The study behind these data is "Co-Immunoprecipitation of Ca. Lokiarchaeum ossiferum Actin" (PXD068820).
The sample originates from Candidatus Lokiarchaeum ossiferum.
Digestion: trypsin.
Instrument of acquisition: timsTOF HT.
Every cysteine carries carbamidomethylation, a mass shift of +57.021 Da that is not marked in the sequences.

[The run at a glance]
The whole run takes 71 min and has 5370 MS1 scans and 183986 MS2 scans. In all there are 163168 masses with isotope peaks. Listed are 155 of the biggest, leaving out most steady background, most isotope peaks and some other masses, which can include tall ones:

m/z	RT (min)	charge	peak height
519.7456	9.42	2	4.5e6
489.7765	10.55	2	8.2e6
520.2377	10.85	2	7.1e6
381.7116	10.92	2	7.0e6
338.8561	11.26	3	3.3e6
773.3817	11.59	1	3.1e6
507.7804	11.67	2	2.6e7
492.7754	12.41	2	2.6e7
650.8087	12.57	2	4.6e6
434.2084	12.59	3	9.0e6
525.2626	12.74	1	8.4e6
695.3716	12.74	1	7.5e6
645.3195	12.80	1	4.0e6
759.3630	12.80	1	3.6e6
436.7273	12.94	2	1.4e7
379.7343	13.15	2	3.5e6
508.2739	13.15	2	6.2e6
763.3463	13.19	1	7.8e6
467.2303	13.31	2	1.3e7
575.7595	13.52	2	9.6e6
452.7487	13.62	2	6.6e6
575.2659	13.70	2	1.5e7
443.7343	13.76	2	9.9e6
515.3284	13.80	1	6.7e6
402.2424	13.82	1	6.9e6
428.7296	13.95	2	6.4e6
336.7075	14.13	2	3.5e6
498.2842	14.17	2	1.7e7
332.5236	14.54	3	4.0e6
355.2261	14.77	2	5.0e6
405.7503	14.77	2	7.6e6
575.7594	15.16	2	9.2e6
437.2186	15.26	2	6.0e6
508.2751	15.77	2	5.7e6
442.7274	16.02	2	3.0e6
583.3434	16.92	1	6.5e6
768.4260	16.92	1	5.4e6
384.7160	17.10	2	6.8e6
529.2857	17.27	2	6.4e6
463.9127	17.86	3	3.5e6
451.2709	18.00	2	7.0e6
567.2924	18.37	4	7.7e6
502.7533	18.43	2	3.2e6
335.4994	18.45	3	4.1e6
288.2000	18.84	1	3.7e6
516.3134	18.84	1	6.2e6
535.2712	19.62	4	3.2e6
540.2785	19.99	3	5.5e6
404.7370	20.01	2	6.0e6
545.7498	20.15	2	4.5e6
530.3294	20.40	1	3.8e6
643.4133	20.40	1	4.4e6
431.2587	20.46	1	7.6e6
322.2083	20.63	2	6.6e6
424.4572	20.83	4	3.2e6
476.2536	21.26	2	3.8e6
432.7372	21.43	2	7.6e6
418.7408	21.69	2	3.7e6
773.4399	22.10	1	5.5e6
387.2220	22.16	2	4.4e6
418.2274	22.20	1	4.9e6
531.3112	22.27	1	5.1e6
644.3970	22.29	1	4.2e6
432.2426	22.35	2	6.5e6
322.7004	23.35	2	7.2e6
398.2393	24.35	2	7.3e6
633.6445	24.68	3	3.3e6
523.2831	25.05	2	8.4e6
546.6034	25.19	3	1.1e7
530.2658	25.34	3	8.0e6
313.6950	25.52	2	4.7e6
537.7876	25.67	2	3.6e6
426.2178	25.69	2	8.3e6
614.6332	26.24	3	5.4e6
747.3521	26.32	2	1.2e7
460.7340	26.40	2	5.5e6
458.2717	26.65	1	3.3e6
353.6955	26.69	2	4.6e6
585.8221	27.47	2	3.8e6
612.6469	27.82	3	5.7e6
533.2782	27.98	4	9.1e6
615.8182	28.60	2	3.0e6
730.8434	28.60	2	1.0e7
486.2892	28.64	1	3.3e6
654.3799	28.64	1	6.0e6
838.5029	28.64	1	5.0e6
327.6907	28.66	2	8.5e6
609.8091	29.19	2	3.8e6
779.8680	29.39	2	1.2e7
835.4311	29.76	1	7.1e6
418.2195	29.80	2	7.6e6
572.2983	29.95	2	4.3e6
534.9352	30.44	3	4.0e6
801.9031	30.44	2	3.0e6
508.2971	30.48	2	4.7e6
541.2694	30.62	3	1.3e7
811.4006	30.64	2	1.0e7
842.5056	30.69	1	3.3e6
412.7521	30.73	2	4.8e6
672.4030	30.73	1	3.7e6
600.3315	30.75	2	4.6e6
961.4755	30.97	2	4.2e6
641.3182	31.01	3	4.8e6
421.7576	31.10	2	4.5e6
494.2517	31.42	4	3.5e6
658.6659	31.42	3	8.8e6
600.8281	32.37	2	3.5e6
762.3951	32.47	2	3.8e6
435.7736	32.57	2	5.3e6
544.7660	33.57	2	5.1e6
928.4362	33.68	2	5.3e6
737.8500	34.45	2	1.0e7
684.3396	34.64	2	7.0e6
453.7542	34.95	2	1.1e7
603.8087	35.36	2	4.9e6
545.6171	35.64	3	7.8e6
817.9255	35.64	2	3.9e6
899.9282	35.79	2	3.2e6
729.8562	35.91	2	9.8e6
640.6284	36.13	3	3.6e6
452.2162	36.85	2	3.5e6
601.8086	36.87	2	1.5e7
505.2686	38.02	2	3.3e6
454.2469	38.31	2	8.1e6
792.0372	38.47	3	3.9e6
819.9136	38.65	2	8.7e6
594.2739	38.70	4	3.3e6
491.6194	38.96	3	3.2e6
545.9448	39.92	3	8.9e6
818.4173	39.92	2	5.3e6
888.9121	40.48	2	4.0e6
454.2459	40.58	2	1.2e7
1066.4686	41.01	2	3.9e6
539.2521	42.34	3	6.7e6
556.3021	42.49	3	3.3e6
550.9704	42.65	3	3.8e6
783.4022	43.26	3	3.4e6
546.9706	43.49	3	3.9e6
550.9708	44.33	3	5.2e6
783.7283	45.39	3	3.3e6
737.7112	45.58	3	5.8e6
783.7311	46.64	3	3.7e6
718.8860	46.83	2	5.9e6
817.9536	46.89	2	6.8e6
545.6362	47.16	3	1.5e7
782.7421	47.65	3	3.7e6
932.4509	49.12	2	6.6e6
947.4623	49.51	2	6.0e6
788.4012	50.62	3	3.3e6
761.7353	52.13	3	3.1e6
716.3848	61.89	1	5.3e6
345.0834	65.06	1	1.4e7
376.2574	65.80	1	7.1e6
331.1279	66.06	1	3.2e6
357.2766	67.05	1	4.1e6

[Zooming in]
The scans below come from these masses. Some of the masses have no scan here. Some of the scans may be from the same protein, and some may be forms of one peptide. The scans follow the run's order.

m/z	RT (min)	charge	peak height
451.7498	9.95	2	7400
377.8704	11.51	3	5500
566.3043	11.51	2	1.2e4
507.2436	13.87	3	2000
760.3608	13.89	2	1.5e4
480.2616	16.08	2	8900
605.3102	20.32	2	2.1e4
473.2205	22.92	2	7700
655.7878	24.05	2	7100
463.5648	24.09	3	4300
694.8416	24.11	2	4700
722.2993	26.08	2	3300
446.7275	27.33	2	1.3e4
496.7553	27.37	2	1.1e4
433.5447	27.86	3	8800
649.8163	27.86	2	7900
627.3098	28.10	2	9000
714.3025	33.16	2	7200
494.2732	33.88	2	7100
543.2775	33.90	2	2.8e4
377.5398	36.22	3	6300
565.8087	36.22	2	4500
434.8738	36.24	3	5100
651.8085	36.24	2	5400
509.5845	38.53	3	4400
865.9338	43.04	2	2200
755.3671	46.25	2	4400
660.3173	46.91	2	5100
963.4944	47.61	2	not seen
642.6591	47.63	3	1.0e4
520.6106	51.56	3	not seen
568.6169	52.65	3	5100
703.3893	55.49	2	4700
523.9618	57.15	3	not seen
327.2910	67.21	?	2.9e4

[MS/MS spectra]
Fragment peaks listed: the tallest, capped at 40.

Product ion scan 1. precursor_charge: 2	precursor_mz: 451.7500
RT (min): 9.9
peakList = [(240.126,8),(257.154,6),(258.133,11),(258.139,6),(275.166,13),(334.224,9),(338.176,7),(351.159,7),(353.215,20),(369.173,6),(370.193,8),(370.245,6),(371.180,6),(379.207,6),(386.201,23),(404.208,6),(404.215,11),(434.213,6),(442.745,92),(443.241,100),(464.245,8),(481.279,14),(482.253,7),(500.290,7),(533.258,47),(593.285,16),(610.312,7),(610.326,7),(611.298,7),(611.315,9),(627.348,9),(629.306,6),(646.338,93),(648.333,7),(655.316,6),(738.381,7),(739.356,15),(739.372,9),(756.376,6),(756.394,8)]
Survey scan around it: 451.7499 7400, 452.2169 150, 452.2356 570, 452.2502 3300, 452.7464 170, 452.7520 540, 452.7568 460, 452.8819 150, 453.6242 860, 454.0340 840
Assignment: QKLEEQK, strong
From: Tetratricopeptide repeat protein (NEF87_004034, A0ABY6HYW2)
Marked peaks: 443.24: parent-NH3++, 646.34: y5, 442.75: parent-H2O++, 533.26: y4, 386.20: y3-H2O, 353.22: b3-NH3, 739.36: b6-NH3, 481.28: b4-H2O, 275.17: y2, 404.22: y3, 756.39: b6, 611.30: b5-NH3, 610.33: b5-H2O, 482.25: b4-NH3, 738.38: b6-H2O, 379.21: y6-NH3++, 629.31: y5-NH3, 370.25: b3

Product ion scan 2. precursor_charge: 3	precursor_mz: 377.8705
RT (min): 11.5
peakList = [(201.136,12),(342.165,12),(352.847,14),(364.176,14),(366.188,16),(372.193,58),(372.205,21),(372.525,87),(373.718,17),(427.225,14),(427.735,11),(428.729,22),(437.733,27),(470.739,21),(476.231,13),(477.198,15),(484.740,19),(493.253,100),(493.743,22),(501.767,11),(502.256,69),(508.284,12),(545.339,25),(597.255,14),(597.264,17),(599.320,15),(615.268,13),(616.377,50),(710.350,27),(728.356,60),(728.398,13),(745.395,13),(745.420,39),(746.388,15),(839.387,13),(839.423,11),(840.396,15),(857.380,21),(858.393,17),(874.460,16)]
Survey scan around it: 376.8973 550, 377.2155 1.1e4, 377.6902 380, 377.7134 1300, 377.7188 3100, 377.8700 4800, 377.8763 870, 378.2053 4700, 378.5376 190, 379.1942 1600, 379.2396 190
Assignment: KEEEARLEK, very strong
From: Tetratricopeptide repeat protein (NEF87_004034, A0ABY6HYW2)
Marked peaks: 493.25: b8++, 502.26: y8++, 616.38: y5, 745.42: y6, 437.73: y7++, 545.34: y4, 493.74: y8-NH3++, 428.73: b7++, 484.74: b8-NH3++, 874.46: y7, 728.40: y6-NH3, 839.42: b7-NH3

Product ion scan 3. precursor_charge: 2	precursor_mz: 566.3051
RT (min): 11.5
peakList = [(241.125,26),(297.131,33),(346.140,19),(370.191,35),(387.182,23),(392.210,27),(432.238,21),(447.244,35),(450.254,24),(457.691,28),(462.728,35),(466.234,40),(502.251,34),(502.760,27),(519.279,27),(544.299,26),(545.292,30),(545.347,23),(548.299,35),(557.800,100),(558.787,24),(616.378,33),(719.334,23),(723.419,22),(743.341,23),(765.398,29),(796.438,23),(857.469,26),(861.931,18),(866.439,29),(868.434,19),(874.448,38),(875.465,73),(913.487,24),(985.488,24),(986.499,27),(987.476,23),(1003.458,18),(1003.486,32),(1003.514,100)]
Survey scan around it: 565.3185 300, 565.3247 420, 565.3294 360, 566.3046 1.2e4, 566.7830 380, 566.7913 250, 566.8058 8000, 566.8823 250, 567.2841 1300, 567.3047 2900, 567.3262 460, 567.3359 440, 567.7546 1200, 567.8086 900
The same neutral mass as scan 2, in a different charge state and at about the same time. The peaks in common include that scan's y4, y5, y7 and y8++.
Assignment: KEEEARLEK, strong
From: Tetratricopeptide repeat protein (NEF87_004034, A0ABY6HYW2)
Marked peaks: 1003.51: y8, 557.80: parent-NH3++, 874.45: y7, 502.25: y8++, 616.38: y5, 986.50: b8 iso1, 985.49: b8, 387.18: b3, 545.35: y4

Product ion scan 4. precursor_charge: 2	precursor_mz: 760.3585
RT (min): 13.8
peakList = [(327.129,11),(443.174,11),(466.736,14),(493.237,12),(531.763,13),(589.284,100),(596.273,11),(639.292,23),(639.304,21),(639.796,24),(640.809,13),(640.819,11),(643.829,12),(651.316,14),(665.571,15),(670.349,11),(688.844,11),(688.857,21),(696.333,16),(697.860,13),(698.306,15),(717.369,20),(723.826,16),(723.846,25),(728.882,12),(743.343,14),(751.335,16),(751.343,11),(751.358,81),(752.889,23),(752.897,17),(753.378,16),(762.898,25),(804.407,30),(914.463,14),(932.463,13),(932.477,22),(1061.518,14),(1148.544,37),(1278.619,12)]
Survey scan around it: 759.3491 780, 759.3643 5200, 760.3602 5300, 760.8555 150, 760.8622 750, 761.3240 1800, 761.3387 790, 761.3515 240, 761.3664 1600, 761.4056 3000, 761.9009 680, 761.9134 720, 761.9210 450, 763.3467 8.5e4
Assignment: ELESEQSKPSEEK, very strong
From: Tetratricopeptide repeat protein (NEF87_004034, A0ABY6HYW2)
Marked peaks: 589.28: y5, 751.36: parent-H2O++, 1148.54: y10, 804.41: y7, 639.80: y11++ iso1, 639.29: y11++, 717.37: y6, 698.31: b6-H2O, 466.74: y8++, 1061.52: y9, 914.46: y8-H2O, 932.46: y8, 443.17: internal-PSEE

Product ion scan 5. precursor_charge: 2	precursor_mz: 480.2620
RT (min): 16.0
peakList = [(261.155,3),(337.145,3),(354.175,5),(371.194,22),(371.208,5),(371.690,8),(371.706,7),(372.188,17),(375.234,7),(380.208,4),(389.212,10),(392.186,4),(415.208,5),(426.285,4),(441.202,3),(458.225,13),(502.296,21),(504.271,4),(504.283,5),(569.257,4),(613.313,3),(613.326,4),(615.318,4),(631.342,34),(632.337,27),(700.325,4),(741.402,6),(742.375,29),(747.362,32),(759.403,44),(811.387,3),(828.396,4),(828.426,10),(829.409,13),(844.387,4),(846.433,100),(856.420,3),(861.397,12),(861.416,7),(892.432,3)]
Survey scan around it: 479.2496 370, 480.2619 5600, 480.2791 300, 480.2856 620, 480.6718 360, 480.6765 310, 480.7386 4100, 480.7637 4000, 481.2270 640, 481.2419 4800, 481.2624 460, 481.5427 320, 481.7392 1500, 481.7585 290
Assignment: LSQEIQNK, very strong
From: Tetratricopeptide repeat protein (NEF87_004034, A0ABY6HYW2)
Marked peaks: 846.43: y7, 759.40: y6, 631.34: y5, 742.38: y6-NH3, 371.19: y6-H2O++, 502.30: y4, 372.19: y3-NH3, 829.41: y7-NH3, 458.23: b4, 828.43: y7-H2O, 389.21: y3, 371.69: y6-NH3++, 741.40: y6-H2O, 415.21: y7-NH3++, 380.21: y6++, 613.33: y5-H2O, 441.20: b4-NH3, 261.16: y2

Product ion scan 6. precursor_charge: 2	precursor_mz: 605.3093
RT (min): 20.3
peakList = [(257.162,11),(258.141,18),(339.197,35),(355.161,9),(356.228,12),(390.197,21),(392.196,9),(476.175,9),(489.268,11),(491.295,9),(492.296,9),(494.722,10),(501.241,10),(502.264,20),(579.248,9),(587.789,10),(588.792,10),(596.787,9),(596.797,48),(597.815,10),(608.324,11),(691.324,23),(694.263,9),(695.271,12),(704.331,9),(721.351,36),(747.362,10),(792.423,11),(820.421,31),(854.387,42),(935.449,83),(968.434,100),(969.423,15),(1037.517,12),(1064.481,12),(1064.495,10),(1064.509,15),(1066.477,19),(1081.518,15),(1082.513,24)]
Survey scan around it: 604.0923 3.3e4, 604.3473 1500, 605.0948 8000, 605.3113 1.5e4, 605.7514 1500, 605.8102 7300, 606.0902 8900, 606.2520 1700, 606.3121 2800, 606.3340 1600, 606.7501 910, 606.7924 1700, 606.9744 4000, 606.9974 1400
Assignment: KLNYSDVDQK, very strong
From: Uncharacterized protein (NEF87_003584, A0ABY6HXM0)
Marked peaks: 968.43: y8, 935.45: b8, 596.80: parent-NH3++, 854.39: y7, 721.35: b6, 339.20: b3-NH3, 820.42: b7, 691.32: y6, 390.20: y3, 502.26: b4-NH3, 258.14: y2-NH3, 1081.52: y9, 356.23: b3, 257.16: y2-H2O, 792.42: a7, 489.27: y4, 1064.50: y9-NH3, 704.33: b6-NH3

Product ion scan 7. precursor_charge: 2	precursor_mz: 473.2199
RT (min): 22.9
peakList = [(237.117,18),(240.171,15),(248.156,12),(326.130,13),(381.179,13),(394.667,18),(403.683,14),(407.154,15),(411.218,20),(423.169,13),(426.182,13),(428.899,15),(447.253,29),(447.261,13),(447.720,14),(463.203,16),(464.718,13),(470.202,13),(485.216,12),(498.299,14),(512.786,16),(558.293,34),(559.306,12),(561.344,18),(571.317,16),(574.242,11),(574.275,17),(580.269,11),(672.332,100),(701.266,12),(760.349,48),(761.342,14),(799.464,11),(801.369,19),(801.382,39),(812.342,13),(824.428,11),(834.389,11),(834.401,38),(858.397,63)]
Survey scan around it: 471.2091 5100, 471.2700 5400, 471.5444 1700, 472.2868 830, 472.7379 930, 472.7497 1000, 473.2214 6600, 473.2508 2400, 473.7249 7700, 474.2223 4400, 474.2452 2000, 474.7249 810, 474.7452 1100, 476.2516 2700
Assignment: SGENFTYK, very strong
From: VWFA domain-containing protein (NEF87_003241, A0ABY6HU61)
Marked peaks: 672.33: y5, 858.40: y7, 801.38: y6, 558.29: y4, 411.22: y3

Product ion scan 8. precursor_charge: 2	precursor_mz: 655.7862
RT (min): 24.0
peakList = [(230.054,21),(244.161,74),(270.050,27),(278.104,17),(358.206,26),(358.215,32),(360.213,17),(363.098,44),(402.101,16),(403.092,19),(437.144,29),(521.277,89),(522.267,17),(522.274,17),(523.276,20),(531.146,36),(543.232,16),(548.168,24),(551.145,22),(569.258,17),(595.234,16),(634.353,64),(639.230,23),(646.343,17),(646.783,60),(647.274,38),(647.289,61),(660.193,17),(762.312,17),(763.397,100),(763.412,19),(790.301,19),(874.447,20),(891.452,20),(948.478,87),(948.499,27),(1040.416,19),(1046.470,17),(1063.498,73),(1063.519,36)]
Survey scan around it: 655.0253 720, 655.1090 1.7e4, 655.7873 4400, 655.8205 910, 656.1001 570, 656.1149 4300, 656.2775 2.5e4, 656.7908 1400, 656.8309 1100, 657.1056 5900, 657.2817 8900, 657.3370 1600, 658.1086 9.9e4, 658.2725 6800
Assignment: CSDGQELYNPK, very strong
From: Uncharacterized protein (NEF87_003584, A0ABY6HXM0)
Marked peaks: 763.40: y6, 521.28: y4, 948.48: y8, 244.16: y2, 1063.50: y9, 634.35: y5, 647.29: parent-H2O++ iso1, 646.78: parent-H2O++, 363.10: b3, 647.27: parent-NH3++, 531.15: b5-NH3, 358.21: y3, 548.17: b5, 874.45: y7-NH3, 891.45: y7, 790.30: b7, 660.19: b6-NH3, 1046.47: y9-NH3, 402.10: b4-H2O

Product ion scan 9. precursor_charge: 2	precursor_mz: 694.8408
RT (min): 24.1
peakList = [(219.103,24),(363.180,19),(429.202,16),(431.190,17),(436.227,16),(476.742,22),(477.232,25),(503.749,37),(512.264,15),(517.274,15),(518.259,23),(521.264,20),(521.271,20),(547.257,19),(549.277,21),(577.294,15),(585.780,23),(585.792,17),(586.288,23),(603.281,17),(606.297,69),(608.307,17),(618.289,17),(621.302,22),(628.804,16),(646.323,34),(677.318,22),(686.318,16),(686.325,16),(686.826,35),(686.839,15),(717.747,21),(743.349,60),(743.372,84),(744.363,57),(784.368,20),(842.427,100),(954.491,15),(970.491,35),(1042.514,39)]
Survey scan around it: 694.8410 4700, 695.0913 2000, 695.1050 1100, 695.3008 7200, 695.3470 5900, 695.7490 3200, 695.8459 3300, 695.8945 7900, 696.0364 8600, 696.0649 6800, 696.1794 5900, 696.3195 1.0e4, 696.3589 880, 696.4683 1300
Assignment: FAEAQVHQTMAR, very strong
From: VWFA domain-containing protein (NEF87_003241, A0ABY6HU61)
Marked peaks: 842.43: y7, 743.37: y6, 606.30: y5, 970.49: y8, 646.32: b6, 477.23: y8-NH3++, 621.30: y11++, 476.74: y8-H2O++, 521.26: y9++, 363.18: y6-H2O++, 547.26: b5, 585.79: y10++, 686.33: parent-NH3++, 512.26: y9-H2O++

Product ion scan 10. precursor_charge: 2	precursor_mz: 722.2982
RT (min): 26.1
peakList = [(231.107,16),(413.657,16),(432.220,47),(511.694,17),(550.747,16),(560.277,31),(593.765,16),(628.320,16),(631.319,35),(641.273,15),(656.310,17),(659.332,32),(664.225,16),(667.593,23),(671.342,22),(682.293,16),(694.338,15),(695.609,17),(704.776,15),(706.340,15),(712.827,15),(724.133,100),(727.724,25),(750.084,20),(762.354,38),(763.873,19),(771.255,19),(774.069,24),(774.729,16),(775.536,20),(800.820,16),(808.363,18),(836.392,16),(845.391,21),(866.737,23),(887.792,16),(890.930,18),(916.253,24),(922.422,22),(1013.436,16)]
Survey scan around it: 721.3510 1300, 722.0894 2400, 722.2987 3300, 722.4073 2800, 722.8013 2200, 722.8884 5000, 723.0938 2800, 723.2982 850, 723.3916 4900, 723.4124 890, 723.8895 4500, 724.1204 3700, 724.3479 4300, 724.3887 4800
Assignment: EFEEM(ox)MAQQER, strong
From: Tetratricopeptide repeat protein (NEF87_004034, A0ABY6HYW2)
Marked peaks: 432.22: y3, 762.35: y6, 631.32: y5, 560.28: y4, 845.39: y7-CH4SO, 664.23: b5-H2O

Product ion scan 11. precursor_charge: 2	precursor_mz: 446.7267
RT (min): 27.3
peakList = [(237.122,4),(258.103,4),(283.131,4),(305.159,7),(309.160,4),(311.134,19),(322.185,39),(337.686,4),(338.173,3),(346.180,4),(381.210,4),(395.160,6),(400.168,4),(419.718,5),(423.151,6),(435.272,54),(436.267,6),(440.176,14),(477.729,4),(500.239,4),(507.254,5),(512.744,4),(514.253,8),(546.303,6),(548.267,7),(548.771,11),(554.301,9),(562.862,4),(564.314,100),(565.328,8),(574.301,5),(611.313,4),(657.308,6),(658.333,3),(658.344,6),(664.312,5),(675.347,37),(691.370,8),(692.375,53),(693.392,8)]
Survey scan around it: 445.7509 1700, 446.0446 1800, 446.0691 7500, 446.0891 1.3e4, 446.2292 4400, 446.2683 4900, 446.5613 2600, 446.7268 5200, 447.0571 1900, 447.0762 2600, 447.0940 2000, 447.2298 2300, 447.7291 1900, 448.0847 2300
Assignment: EAQEIFR, strong
From: Tetratricopeptide repeat protein (NEF87_004034, A0ABY6HYW2)
Marked peaks: 564.31: y4, 435.27: y3, 692.38: y5, 322.19: y2, 675.35: y5-NH3, 311.13: b3-H2O, 440.18: b4-H2O, 305.16: y2-NH3, 546.30: y4-H2O, 337.69: y5-H2O++, 338.17: y5-NH3++

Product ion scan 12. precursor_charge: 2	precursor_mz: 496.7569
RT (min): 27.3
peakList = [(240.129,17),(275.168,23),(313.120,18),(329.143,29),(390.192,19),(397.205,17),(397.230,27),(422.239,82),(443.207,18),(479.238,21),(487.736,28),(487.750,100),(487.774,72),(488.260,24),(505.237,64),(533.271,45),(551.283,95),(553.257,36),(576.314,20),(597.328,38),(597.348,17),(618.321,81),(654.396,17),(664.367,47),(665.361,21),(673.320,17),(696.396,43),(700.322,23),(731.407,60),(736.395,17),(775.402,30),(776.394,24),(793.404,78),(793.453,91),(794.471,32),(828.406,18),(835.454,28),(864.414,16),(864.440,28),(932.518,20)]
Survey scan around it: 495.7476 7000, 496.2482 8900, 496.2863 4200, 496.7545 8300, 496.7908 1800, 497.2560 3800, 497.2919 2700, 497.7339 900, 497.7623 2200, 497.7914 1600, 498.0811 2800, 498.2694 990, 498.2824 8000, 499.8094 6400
Assignment: QAEIEFQK, very strong
From: Tetratricopeptide repeat protein (NEF87_004034, A0ABY6HYW2)
Marked peaks: 487.75: parent-H2O++, 551.28: y4, 422.24: y3, 793.40: y6, 664.37: y5, 533.27: y4-H2O, 553.26: b5-H2O, 775.40: y6-H2O, 329.14: b3, 864.44: y7, 275.17: y2, 700.32: b6-H2O, 397.21: y6++

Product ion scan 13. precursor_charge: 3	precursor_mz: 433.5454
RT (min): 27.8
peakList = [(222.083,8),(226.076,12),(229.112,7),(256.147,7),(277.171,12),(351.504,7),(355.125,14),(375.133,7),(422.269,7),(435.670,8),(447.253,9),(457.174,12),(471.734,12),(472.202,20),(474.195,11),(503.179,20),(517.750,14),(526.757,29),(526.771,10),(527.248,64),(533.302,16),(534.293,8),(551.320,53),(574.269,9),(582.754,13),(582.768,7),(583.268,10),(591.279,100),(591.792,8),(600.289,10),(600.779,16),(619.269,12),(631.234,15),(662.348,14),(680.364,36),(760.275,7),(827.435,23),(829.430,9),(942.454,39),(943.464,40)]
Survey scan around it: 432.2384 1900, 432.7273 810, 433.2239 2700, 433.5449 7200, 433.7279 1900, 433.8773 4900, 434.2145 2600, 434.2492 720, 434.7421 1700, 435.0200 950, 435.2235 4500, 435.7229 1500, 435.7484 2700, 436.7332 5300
Assignment: VEQDFEEFKK, very strong
From: Tetratricopeptide repeat protein (NEF87_004034, A0ABY6HYW2)
Marked peaks: 591.28: y9-H2O++, 527.25: y8-NH3++, 551.32: y4, 943.46: y7 iso1, 942.45: y7, 680.36: y5, 526.76: y8-H2O++, 827.44: y6, 472.20: b4, 533.30: y4-H2O, 662.35: y5-H2O, 619.27: b5, 471.73: y7++, 600.29: y9++, 534.29: y4-NH3, 422.27: y3

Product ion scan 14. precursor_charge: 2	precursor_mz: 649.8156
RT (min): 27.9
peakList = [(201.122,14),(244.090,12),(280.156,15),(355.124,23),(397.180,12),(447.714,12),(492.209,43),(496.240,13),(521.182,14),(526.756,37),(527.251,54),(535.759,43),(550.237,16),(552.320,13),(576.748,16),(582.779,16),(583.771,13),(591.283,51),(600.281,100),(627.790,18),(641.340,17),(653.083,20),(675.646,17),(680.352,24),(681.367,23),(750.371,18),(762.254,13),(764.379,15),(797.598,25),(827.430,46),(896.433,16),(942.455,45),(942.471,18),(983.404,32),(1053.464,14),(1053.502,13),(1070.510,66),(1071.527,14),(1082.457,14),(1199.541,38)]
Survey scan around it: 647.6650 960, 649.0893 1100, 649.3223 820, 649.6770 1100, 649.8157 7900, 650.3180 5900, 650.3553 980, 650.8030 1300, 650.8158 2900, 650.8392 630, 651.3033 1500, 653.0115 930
Same neutral mass as scan 13, in a different charge state and at about the same time. The peaks in common include scan 13's y5, y6, y7 and y9++.
Assignment: VEQDFEEFKK, very strong
From: Tetratricopeptide repeat protein (NEF87_004034, A0ABY6HYW2)
Marked peaks: 600.28: y9++, 1070.51: y8, 527.25: y8-NH3++, 591.28: y9-H2O++, 827.43: y6, 942.46: y7, 535.76: y8++, 1199.54: y9, 526.76: y8-H2O++, 680.35: y5, 521.18: internal-DFEE, 201.12: a2, 1053.50: y8-NH3, 244.09: internal-QD

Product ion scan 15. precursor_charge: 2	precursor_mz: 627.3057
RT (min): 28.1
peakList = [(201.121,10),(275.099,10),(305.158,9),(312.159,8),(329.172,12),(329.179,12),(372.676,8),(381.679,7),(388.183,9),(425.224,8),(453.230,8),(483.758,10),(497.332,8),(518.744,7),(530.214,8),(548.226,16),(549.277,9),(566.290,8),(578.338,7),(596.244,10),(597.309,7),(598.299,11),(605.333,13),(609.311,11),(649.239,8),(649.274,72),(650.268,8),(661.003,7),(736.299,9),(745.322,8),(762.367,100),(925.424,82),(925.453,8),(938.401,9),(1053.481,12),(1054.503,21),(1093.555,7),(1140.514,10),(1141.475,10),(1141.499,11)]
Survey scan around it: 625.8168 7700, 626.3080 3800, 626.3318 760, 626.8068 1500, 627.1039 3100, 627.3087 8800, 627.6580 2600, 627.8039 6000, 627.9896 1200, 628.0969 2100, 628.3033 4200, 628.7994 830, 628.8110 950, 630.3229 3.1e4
Assignment: ISQYLTDEER, very strong
From: Tetratricopeptide repeat protein (NEF87_004034, A0ABY6HYW2)
Marked peaks: 762.37: y6, 925.42: y7, 649.27: y5, 548.23: y4, 605.33: b5, 329.18: b3, 1053.48: y8, 201.12: b2, 1140.51: y9, 372.68: y6-H2O++, 312.16: b3-NH3, 530.21: y4-H2O, 745.32: y6-NH3, 381.68: y6++

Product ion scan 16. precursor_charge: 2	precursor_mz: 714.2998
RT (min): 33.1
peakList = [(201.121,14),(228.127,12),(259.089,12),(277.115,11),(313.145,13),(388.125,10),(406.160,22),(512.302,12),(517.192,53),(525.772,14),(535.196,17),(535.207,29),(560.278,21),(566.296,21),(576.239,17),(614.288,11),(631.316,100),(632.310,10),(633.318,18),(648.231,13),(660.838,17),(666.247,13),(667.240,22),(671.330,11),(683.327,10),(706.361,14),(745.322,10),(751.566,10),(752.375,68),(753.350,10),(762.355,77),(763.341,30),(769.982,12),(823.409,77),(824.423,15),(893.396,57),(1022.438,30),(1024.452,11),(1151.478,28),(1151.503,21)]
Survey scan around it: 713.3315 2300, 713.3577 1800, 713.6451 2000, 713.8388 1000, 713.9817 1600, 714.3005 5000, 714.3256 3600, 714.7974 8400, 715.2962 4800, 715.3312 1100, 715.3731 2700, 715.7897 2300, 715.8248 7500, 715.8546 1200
Compared with scan 10, this peptide measures about 16.00 Da lighter. The peaks in common include that scan's y4, y5 and y6.
Assignment: EFEEMMAQQER, very strong
From: Tetratricopeptide repeat protein (NEF87_004034, A0ABY6HYW2)
Marked peaks: 631.32: y5, 762.36: y6, 893.40: y7, 517.19: b4-H2O, 1022.44: y8, 535.21: b4, 1151.48: y9, 406.16: b3, 560.28: y4, 576.24: y9++, 648.23: b5-H2O, 666.25: b5, 277.12: b2, 614.29: y5-NH3, 745.32: y6-NH3

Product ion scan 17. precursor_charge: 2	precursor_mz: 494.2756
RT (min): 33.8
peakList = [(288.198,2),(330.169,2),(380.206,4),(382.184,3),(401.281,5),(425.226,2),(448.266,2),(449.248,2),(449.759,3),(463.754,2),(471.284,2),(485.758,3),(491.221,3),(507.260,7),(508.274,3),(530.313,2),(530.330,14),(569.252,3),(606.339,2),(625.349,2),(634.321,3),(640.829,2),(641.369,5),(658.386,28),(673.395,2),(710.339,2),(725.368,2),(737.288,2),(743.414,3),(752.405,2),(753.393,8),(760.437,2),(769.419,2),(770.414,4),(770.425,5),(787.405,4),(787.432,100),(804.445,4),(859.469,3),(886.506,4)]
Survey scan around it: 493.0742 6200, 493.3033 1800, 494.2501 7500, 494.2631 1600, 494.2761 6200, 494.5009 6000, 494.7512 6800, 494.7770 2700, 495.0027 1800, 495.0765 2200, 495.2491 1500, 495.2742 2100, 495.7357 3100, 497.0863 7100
Assignment: TVEQELLR, very strong
From: Tetratricopeptide repeat protein (NEF87_004034, A0ABY6HYW2)
Marked peaks: 787.43: y6, 658.39: y5, 530.33: y4, 401.28: y3, 641.37: y5-NH3, 886.51: y7, 770.41: y6-NH3, 569.25: b5-H2O, 485.76: parent-NH3++, 288.20: y2, 330.17: b3, 769.42: y6-H2O

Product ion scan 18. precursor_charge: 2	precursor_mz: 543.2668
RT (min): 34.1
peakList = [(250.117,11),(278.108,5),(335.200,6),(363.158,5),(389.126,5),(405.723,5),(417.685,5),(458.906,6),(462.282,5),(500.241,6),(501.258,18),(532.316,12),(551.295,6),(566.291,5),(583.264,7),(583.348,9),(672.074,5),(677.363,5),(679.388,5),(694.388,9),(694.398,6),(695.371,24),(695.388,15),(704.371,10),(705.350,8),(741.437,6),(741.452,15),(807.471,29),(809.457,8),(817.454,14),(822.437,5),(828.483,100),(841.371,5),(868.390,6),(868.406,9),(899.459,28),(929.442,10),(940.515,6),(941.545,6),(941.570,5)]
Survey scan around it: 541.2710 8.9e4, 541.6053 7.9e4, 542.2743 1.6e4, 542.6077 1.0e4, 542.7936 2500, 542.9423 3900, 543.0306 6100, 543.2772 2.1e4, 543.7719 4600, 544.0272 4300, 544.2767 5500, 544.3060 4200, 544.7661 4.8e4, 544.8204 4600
Assignment: DAGFYSNIAK, strong
From: VWFA domain-containing protein (NEF87_003241, A0ABY6HU61)
Marked peaks: 899.46: y8, 695.37: y6, 532.32: y5, 868.39: b8, 677.36: y6-H2O

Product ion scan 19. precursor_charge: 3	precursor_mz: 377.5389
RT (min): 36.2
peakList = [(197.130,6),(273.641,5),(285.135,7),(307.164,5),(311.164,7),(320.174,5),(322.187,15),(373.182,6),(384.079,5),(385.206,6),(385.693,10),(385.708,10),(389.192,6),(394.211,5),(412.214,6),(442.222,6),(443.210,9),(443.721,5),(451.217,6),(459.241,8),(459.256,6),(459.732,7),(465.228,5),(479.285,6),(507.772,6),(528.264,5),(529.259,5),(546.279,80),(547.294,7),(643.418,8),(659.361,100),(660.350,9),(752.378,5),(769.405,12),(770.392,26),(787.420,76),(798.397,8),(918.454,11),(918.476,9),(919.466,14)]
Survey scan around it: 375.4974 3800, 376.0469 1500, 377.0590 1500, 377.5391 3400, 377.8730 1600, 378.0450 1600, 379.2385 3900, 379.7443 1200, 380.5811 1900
Assignment: VLMQISHFR, very strong
From: Tetratricopeptide repeat protein (NEF87_004034, A0ABY6HYW2)
Marked peaks: 659.36: y5, 546.28: y4, 787.42: y6, 770.39: y6-NH3, 322.19: y2, 769.41: y6-H2O, 918.45: y7, 459.24: y3, 459.73: y7++, 285.14: internal-HF, 451.22: y7-NH3++, 442.22: y3-NH3, 385.21: y6-H2O++, 273.64: y4++, 528.26: y4-H2O, 394.21: y6++, 529.26: y4-NH3

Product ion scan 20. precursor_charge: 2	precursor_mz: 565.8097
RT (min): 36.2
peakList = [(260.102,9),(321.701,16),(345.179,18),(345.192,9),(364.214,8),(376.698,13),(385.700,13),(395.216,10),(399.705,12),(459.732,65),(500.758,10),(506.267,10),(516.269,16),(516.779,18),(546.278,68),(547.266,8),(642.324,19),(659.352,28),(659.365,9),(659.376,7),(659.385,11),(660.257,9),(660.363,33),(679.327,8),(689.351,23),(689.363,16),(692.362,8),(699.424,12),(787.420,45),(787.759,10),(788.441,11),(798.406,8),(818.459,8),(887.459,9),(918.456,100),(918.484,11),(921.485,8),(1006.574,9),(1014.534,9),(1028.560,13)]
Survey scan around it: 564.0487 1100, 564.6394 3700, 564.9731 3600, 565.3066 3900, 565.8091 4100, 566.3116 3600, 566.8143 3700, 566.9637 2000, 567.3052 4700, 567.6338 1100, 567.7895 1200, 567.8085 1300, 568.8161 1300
Same neutral mass as scan 19, at another charge and at about the same time. Recurring here: that scan's y4, y5, y6, y7 and y7++.
Assignment: VLMQISHFR, very strong
From: Tetratricopeptide repeat protein (NEF87_004034, A0ABY6HYW2)
Marked peaks: 918.46: y7, 546.28: y4, 459.73: y7++, 787.42: y6, 642.32: y5-NH3, 516.27: y8++, 385.70: y6-NH3++, 659.37: y5, 1014.53: y8-NH3

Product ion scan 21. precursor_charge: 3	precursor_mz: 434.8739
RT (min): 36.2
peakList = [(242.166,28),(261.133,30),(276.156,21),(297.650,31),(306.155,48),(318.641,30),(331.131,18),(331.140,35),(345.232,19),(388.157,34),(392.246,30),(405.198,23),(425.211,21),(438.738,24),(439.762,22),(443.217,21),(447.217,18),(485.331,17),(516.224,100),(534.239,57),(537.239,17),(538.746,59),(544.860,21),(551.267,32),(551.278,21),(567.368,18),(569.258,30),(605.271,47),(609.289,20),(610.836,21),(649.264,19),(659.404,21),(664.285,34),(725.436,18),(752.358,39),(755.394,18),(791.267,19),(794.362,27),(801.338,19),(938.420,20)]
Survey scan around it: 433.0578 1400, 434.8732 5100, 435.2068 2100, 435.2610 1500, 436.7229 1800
Assignment: NIHWFAEEEK, very strong
From: Tetratricopeptide repeat protein (NEF87_004034, A0ABY6HYW2)
Marked peaks: 516.22: y4-H2O, 534.24: y4, 605.27: y5, 752.36: y6, 551.27: b4, 405.20: y3, 276.16: y2, 938.42: y7

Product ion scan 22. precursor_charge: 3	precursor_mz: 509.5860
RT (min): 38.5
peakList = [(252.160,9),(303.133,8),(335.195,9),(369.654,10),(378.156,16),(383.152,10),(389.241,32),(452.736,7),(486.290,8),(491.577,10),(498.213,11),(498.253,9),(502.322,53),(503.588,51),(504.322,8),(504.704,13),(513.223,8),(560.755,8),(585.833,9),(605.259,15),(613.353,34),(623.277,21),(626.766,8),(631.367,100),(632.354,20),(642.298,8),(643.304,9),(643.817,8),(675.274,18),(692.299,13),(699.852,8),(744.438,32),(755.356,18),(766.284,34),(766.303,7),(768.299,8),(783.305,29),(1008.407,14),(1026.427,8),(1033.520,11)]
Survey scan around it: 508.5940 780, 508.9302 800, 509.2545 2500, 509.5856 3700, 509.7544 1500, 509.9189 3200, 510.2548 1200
Assignment: QIHDECLELLEK, very strong
From: Tetratricopeptide repeat protein (NEF87_004034, A0ABY6HYW2)
Marked peaks: 631.37: y5, 502.32: y4, 503.59: parent-H2O+++, 613.35: y5-H2O, 766.28: b6-NH3, 744.44: y6, 389.24: y3, 783.31: b6, 623.28: b5, 605.26: b5-H2O, 1008.41: b8-NH3, 504.70: b8-NH3++, 1033.52: y8, 383.15: b6-H2O++, 643.30: y10++, 699.85: y11++, 303.13: b5-H2O++, 513.22: b8++, 560.76: b9-H2O++, 452.74: y7++

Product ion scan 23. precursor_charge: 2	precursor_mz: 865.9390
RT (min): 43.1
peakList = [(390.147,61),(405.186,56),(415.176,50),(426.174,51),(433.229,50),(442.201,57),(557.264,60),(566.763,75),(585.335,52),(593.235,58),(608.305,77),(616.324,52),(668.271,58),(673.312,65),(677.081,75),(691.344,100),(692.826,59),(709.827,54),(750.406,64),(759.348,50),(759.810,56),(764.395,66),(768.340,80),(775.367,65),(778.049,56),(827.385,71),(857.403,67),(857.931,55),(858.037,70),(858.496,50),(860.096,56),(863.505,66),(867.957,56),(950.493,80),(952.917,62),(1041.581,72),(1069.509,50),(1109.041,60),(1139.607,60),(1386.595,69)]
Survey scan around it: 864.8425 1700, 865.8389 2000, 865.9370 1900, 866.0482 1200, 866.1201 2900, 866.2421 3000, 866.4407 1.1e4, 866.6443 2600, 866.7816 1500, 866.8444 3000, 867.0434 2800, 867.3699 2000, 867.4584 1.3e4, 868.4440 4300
Assignment: ANQQSQESLDIASALR, weak
From: THIF-type NAD/FAD binding fold domain-containing protein (NEF87_003305, A0ABY6HU23), if the peptide is right
Marked peaks: 768.34: b7-H2O, 764.40: y14-H2O++, 442.20: b4, 858.50: y8

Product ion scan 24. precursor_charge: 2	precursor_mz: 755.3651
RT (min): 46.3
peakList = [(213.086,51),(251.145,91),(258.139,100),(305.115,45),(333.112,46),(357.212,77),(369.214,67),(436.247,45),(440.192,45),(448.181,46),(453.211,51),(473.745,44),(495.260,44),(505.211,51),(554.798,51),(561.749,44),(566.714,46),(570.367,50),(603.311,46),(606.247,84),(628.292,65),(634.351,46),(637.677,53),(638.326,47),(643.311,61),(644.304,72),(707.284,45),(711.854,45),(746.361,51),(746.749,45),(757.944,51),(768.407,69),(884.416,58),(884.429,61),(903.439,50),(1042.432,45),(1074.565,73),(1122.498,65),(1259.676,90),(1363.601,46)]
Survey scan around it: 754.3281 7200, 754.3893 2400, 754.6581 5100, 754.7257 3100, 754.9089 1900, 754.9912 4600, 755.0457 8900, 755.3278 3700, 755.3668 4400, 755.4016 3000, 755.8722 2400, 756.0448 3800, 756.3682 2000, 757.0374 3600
Assignment: (pyro)-QIHDECLELLEK, strong
From: Tetratricopeptide repeat protein (NEF87_004034, A0ABY6HYW2)
Marked peaks: 606.25: b5, 643.31: y10++, 746.36: parent-H2O++, 1363.60: b11, 440.19: b7++

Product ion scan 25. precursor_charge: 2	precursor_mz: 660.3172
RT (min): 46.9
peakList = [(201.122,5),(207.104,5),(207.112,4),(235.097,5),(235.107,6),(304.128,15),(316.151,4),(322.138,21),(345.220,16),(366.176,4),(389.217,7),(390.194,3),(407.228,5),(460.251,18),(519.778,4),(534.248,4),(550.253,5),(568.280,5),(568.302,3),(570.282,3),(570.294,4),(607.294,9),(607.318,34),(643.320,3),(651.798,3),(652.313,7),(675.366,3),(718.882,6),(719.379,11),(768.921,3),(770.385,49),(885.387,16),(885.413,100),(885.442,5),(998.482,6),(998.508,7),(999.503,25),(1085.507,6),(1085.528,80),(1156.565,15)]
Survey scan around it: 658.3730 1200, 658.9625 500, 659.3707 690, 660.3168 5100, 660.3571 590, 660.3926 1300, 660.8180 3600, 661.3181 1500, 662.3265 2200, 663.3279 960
Assignment: YASIDYFDGIR, very strong
From: Tetratricopeptide repeat protein (NEF87_004034, A0ABY6HYW2)
Marked peaks: 885.41: y7, 1085.53: y9, 770.39: y6, 607.32: y5, 322.14: b3, 460.25: y4, 345.22: y3, 304.13: b3-H2O, 1156.57: y10, 235.11: b2, 998.48: y8, 550.25: b5, 201.12: internal-SI, 316.15: internal-SID, 207.11: a2, 570.28: y10-NH3++, 651.80: parent-NH3++

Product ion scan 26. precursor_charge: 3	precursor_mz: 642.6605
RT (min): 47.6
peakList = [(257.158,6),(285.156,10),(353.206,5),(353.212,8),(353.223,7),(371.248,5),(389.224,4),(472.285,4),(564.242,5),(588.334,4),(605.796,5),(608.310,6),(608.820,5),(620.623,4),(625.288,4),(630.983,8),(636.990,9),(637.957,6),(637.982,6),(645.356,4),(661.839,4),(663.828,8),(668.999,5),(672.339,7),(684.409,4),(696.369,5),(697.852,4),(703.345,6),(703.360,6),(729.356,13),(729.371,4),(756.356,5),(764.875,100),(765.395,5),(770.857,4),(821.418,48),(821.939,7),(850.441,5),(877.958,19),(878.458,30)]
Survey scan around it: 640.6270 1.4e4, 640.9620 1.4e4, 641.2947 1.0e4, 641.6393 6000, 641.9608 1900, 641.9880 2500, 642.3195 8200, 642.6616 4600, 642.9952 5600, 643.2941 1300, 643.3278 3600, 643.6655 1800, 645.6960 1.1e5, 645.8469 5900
Assignment: GNLLANEHNLFDQAIEK, very strong
From: Tetratricopeptide repeat protein (NEF87_004034, A0ABY6HYW2)
Marked peaks: 764.88: y13++, 821.42: y14++, 878.46: y15++ iso1, 877.96: y15++, 729.36: y12++, 285.16: b3, 636.99: parent-NH3+++, 663.83: y11-NH3++, 672.34: y11++, 703.36: y6, 257.16: a3, 756.36: y13-NH3++, 588.33: y5

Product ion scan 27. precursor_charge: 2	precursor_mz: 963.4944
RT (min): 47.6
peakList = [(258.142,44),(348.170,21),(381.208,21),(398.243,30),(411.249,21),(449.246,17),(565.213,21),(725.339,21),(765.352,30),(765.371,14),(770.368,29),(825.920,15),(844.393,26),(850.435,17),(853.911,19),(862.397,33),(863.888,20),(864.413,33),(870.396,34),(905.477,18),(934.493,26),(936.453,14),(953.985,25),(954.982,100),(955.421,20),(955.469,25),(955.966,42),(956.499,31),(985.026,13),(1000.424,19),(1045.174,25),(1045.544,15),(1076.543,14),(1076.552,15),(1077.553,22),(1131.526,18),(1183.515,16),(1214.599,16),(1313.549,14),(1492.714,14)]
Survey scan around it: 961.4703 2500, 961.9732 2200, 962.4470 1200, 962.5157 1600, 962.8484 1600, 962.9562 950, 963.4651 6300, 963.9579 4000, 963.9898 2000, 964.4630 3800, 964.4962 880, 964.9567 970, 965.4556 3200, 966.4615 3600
Assignment: GNLLANEHNLFDQAIEK, strong
From: Tetratricopeptide repeat protein (NEF87_004034, A0ABY6HYW2)
Marked peaks: 954.98: parent-NH3++, 258.14: y2-H2O, 398.24: b4, 1077.55: y9, 725.34: b13-NH3++, 850.44: y7, 1076.55: b10, 825.92: b15++

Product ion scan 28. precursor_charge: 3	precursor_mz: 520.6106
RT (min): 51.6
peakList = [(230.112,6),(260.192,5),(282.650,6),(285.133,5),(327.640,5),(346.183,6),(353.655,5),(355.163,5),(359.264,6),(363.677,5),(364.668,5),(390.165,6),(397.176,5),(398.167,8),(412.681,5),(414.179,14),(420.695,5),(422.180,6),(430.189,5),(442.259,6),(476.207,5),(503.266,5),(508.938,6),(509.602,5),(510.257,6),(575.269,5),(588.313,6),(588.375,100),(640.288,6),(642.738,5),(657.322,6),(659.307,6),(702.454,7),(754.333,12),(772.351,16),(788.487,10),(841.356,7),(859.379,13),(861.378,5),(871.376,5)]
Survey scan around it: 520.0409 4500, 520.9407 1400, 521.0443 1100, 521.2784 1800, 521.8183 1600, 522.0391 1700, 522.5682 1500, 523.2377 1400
Assignment: EFHIMNSLTQVIK, very strong
From: Tetratricopeptide repeat protein (NEF87_004034, A0ABY6HYW2)
Marked peaks: 588.38: y5, 772.35: b6, 414.18: b3, 859.38: b7, 754.33: b6-H2O, 788.49: y7, 841.36: b7-H2O, 230.11: internal-TQ, 640.29: b5-H2O, 359.26: y3, 430.19: b7++, 285.13: internal-FH, 260.19: y2

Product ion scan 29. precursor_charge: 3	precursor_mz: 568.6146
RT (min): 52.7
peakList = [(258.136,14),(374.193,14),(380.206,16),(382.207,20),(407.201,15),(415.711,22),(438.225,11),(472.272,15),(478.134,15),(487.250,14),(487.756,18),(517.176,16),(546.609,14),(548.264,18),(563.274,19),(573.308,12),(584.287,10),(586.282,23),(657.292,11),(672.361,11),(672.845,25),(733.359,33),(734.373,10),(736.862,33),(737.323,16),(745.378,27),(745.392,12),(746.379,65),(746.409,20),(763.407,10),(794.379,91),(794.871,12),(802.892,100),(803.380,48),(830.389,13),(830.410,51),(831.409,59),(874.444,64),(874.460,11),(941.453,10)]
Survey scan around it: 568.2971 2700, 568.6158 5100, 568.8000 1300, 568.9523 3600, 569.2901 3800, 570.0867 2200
Assignment: VDFRLDQPFYFEK, very strong
From: THIF-type NAD/FAD binding fold domain-containing protein (NEF87_003305, A0ABY6HU23)
Marked peaks: 802.89: y12++, 794.38: y12-NH3++, 746.38: b6, 874.44: b7, 830.41: y6, 733.36: y5, 736.86: y11-NH3++, 745.38: y11++, 586.28: y4, 415.71: y6++, 407.20: y6-NH3++, 941.45: y7-NH3

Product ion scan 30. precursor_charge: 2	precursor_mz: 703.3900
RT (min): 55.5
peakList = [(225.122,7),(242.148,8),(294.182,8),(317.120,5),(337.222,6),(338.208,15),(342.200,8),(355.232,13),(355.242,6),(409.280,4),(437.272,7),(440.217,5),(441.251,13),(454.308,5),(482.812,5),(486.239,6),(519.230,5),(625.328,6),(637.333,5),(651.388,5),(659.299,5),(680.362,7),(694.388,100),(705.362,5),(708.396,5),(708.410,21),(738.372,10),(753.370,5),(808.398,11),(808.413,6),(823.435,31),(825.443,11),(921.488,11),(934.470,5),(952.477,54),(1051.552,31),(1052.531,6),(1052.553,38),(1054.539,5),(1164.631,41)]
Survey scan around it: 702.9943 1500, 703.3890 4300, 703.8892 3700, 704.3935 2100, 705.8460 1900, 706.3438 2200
Assignment: QIIVEDGPLFFK, very strong
From: VWFA domain-containing protein (NEF87_003241, A0ABY6HU61)
Marked peaks: 694.39: parent-H2O++, 952.48: y8, 1164.63: y10, 1052.55: y9 iso1, 823.44: y7, 1051.55: y9, 708.41: y6, 338.21: b3-NH3, 441.25: y3, 355.23: b3, 738.37: b7-NH3, 242.15: b2, 294.18: y2, 225.12: b2-NH3, 437.27: b4-NH3, 680.36: b6-H2O, 337.22: b3-H2O, 934.47: y8-H2O, 651.39: y5, 454.31: b4

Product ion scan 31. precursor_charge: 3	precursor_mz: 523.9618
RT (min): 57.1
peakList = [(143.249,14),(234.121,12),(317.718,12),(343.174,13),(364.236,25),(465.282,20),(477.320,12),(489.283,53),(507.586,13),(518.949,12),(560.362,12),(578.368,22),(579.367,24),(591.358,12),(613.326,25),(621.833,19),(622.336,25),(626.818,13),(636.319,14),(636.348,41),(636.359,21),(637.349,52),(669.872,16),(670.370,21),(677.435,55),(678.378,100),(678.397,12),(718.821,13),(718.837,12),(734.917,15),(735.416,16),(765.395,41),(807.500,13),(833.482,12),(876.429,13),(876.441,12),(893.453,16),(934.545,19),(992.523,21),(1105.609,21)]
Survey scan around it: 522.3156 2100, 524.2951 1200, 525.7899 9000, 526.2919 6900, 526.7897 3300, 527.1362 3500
Assignment: TIIHLVQEFGWVK, very strong
From: Tetratricopeptide repeat protein (NEF87_004034, A0ABY6HYW2)
Marked peaks: 678.38: y11++, 677.44: b6, 489.28: y4, 765.40: y6, 636.35: y5, 622.34: y10++ iso1, 364.24: internal-IIH, 613.33: y10-NH3++, 578.37: b5, 670.37: y11-NH3++ iso1, 1105.61: y9, 992.52: y8, 465.28: b4, 934.55: b8, 621.83: y10++, 893.45: y7, 735.42: y12++ iso1, 669.87: y11-NH3++, 734.92: y12++, 876.43: y7-NH3, 343.17: internal-GWV, 560.36: b5-H2O, 477.32: internal-IIHL

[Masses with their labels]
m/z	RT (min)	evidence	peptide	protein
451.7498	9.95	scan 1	QKLEEQK	Tetratricopeptide repeat protein (A0ABY6HYW2)
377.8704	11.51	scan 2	KEEEARLEK	Tetratricopeptide repeat protein (A0ABY6HYW2)
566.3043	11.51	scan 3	KEEEARLEK	Tetratricopeptide repeat protein (A0ABY6HYW2)
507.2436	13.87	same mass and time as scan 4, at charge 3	ELESEQSKPSEEK	Tetratricopeptide repeat protein (A0ABY6HYW2)
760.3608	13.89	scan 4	ELESEQSKPSEEK	Tetratricopeptide repeat protein (A0ABY6HYW2)
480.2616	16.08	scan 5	LSQEIQNK	Tetratricopeptide repeat protein (A0ABY6HYW2)
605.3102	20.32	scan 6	KLNYSDVDQK	Uncharacterized protein (A0ABY6HXM0)
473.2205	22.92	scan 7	SGENFTYK	VWFA domain-containing protein (A0ABY6HU61)
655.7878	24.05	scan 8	CSDGQELYNPK	Uncharacterized protein (A0ABY6HXM0)
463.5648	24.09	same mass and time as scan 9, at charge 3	FAEAQVHQTMAR	VWFA domain-containing protein (A0ABY6HU61)
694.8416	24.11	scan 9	FAEAQVHQTMAR	VWFA domain-containing protein (A0ABY6HU61)
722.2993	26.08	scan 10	EFEEM(ox)MAQQER	Tetratricopeptide repeat protein (A0ABY6HYW2)
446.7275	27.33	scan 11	EAQEIFR	Tetratricopeptide repeat protein (A0ABY6HYW2)
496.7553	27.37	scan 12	QAEIEFQK	Tetratricopeptide repeat protein (A0ABY6HYW2)
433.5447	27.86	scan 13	VEQDFEEFKK	Tetratricopeptide repeat protein (A0ABY6HYW2)
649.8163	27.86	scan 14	VEQDFEEFKK	Tetratricopeptide repeat protein (A0ABY6HYW2)
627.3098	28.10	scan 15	ISQYLTDEER	Tetratricopeptide repeat protein (A0ABY6HYW2)
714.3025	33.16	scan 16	EFEEMMAQQER	Tetratricopeptide repeat protein (A0ABY6HYW2)
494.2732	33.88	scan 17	TVEQELLR	Tetratricopeptide repeat protein (A0ABY6HYW2)
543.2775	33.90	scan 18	DAGFYSNIAK	VWFA domain-containing protein (A0ABY6HU61)
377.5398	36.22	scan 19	VLMQISHFR	Tetratricopeptide repeat protein (A0ABY6HYW2)
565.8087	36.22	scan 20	VLMQISHFR	Tetratricopeptide repeat protein (A0ABY6HYW2)
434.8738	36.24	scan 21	NIHWFAEEEK	Tetratricopeptide repeat protein (A0ABY6HYW2)
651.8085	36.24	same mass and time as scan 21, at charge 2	NIHWFAEEEK	Tetratricopeptide repeat protein (A0ABY6HYW2)
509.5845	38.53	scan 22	QIHDECLELLEK	Tetratricopeptide repeat protein (A0ABY6HYW2)
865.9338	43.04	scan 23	ANQQSQESLDIASALR (uncertain)	THIF-type NAD/FAD binding fold domain-containing protein (A0ABY6HU23), if the peptide is right
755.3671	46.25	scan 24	(pyro)-QIHDECLELLEK	Tetratricopeptide repeat protein (A0ABY6HYW2)
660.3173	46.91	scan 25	YASIDYFDGIR	Tetratricopeptide repeat protein (A0ABY6HYW2)
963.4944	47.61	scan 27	GNLLANEHNLFDQAIEK	Tetratricopeptide repeat protein (A0ABY6HYW2)
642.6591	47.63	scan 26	GNLLANEHNLFDQAIEK	Tetratricopeptide repeat protein (A0ABY6HYW2)
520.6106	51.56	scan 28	EFHIMNSLTQVIK	Tetratricopeptide repeat protein (A0ABY6HYW2)
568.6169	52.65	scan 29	VDFRLDQPFYFEK	THIF-type NAD/FAD binding fold domain-containing protein (A0ABY6HU23)
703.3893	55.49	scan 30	QIIVEDGPLFFK	VWFA domain-containing protein (A0ABY6HU61)
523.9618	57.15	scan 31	TIIHLVQEFGWVK	Tetratricopeptide repeat protein (A0ABY6HYW2)
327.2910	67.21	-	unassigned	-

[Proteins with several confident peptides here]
- Scans 1, 2, 3, 4, 5, 10, 11, 12, 13, 14, 15, 16, 17, 19, 20, 21, 22, 24, 25, 26, 27, 28 and 31: 17 peptides of Tetratricopeptide repeat protein (NEF87_004034, A0ABY6HYW2). These scans cover residues 1647-1663, 1666-1691, 1724-1731, 1750-1757, 1789-1800, 1824-1834, 1843-1852, 1865-1873, 1885-1891, 1986-1996, 2098-2110, 2126-2138, 2160-2172, 2214-2221 and 2244-2253 of its 2274 residues.
- Scans 6 and 8: 2 peptides of Uncharacterized protein (NEF87_003584, A0ABY6HXM0). These scans cover residues 101-110 and 207-217 of its 266 residues.
- Scans 7, 9, 18 and 30: 4 peptides of VWFA domain-containing protein (NEF87_003241, A0ABY6HU61). These scans cover residues 59-66, 188-199, 292-301 and 487-498 of its 567 residues.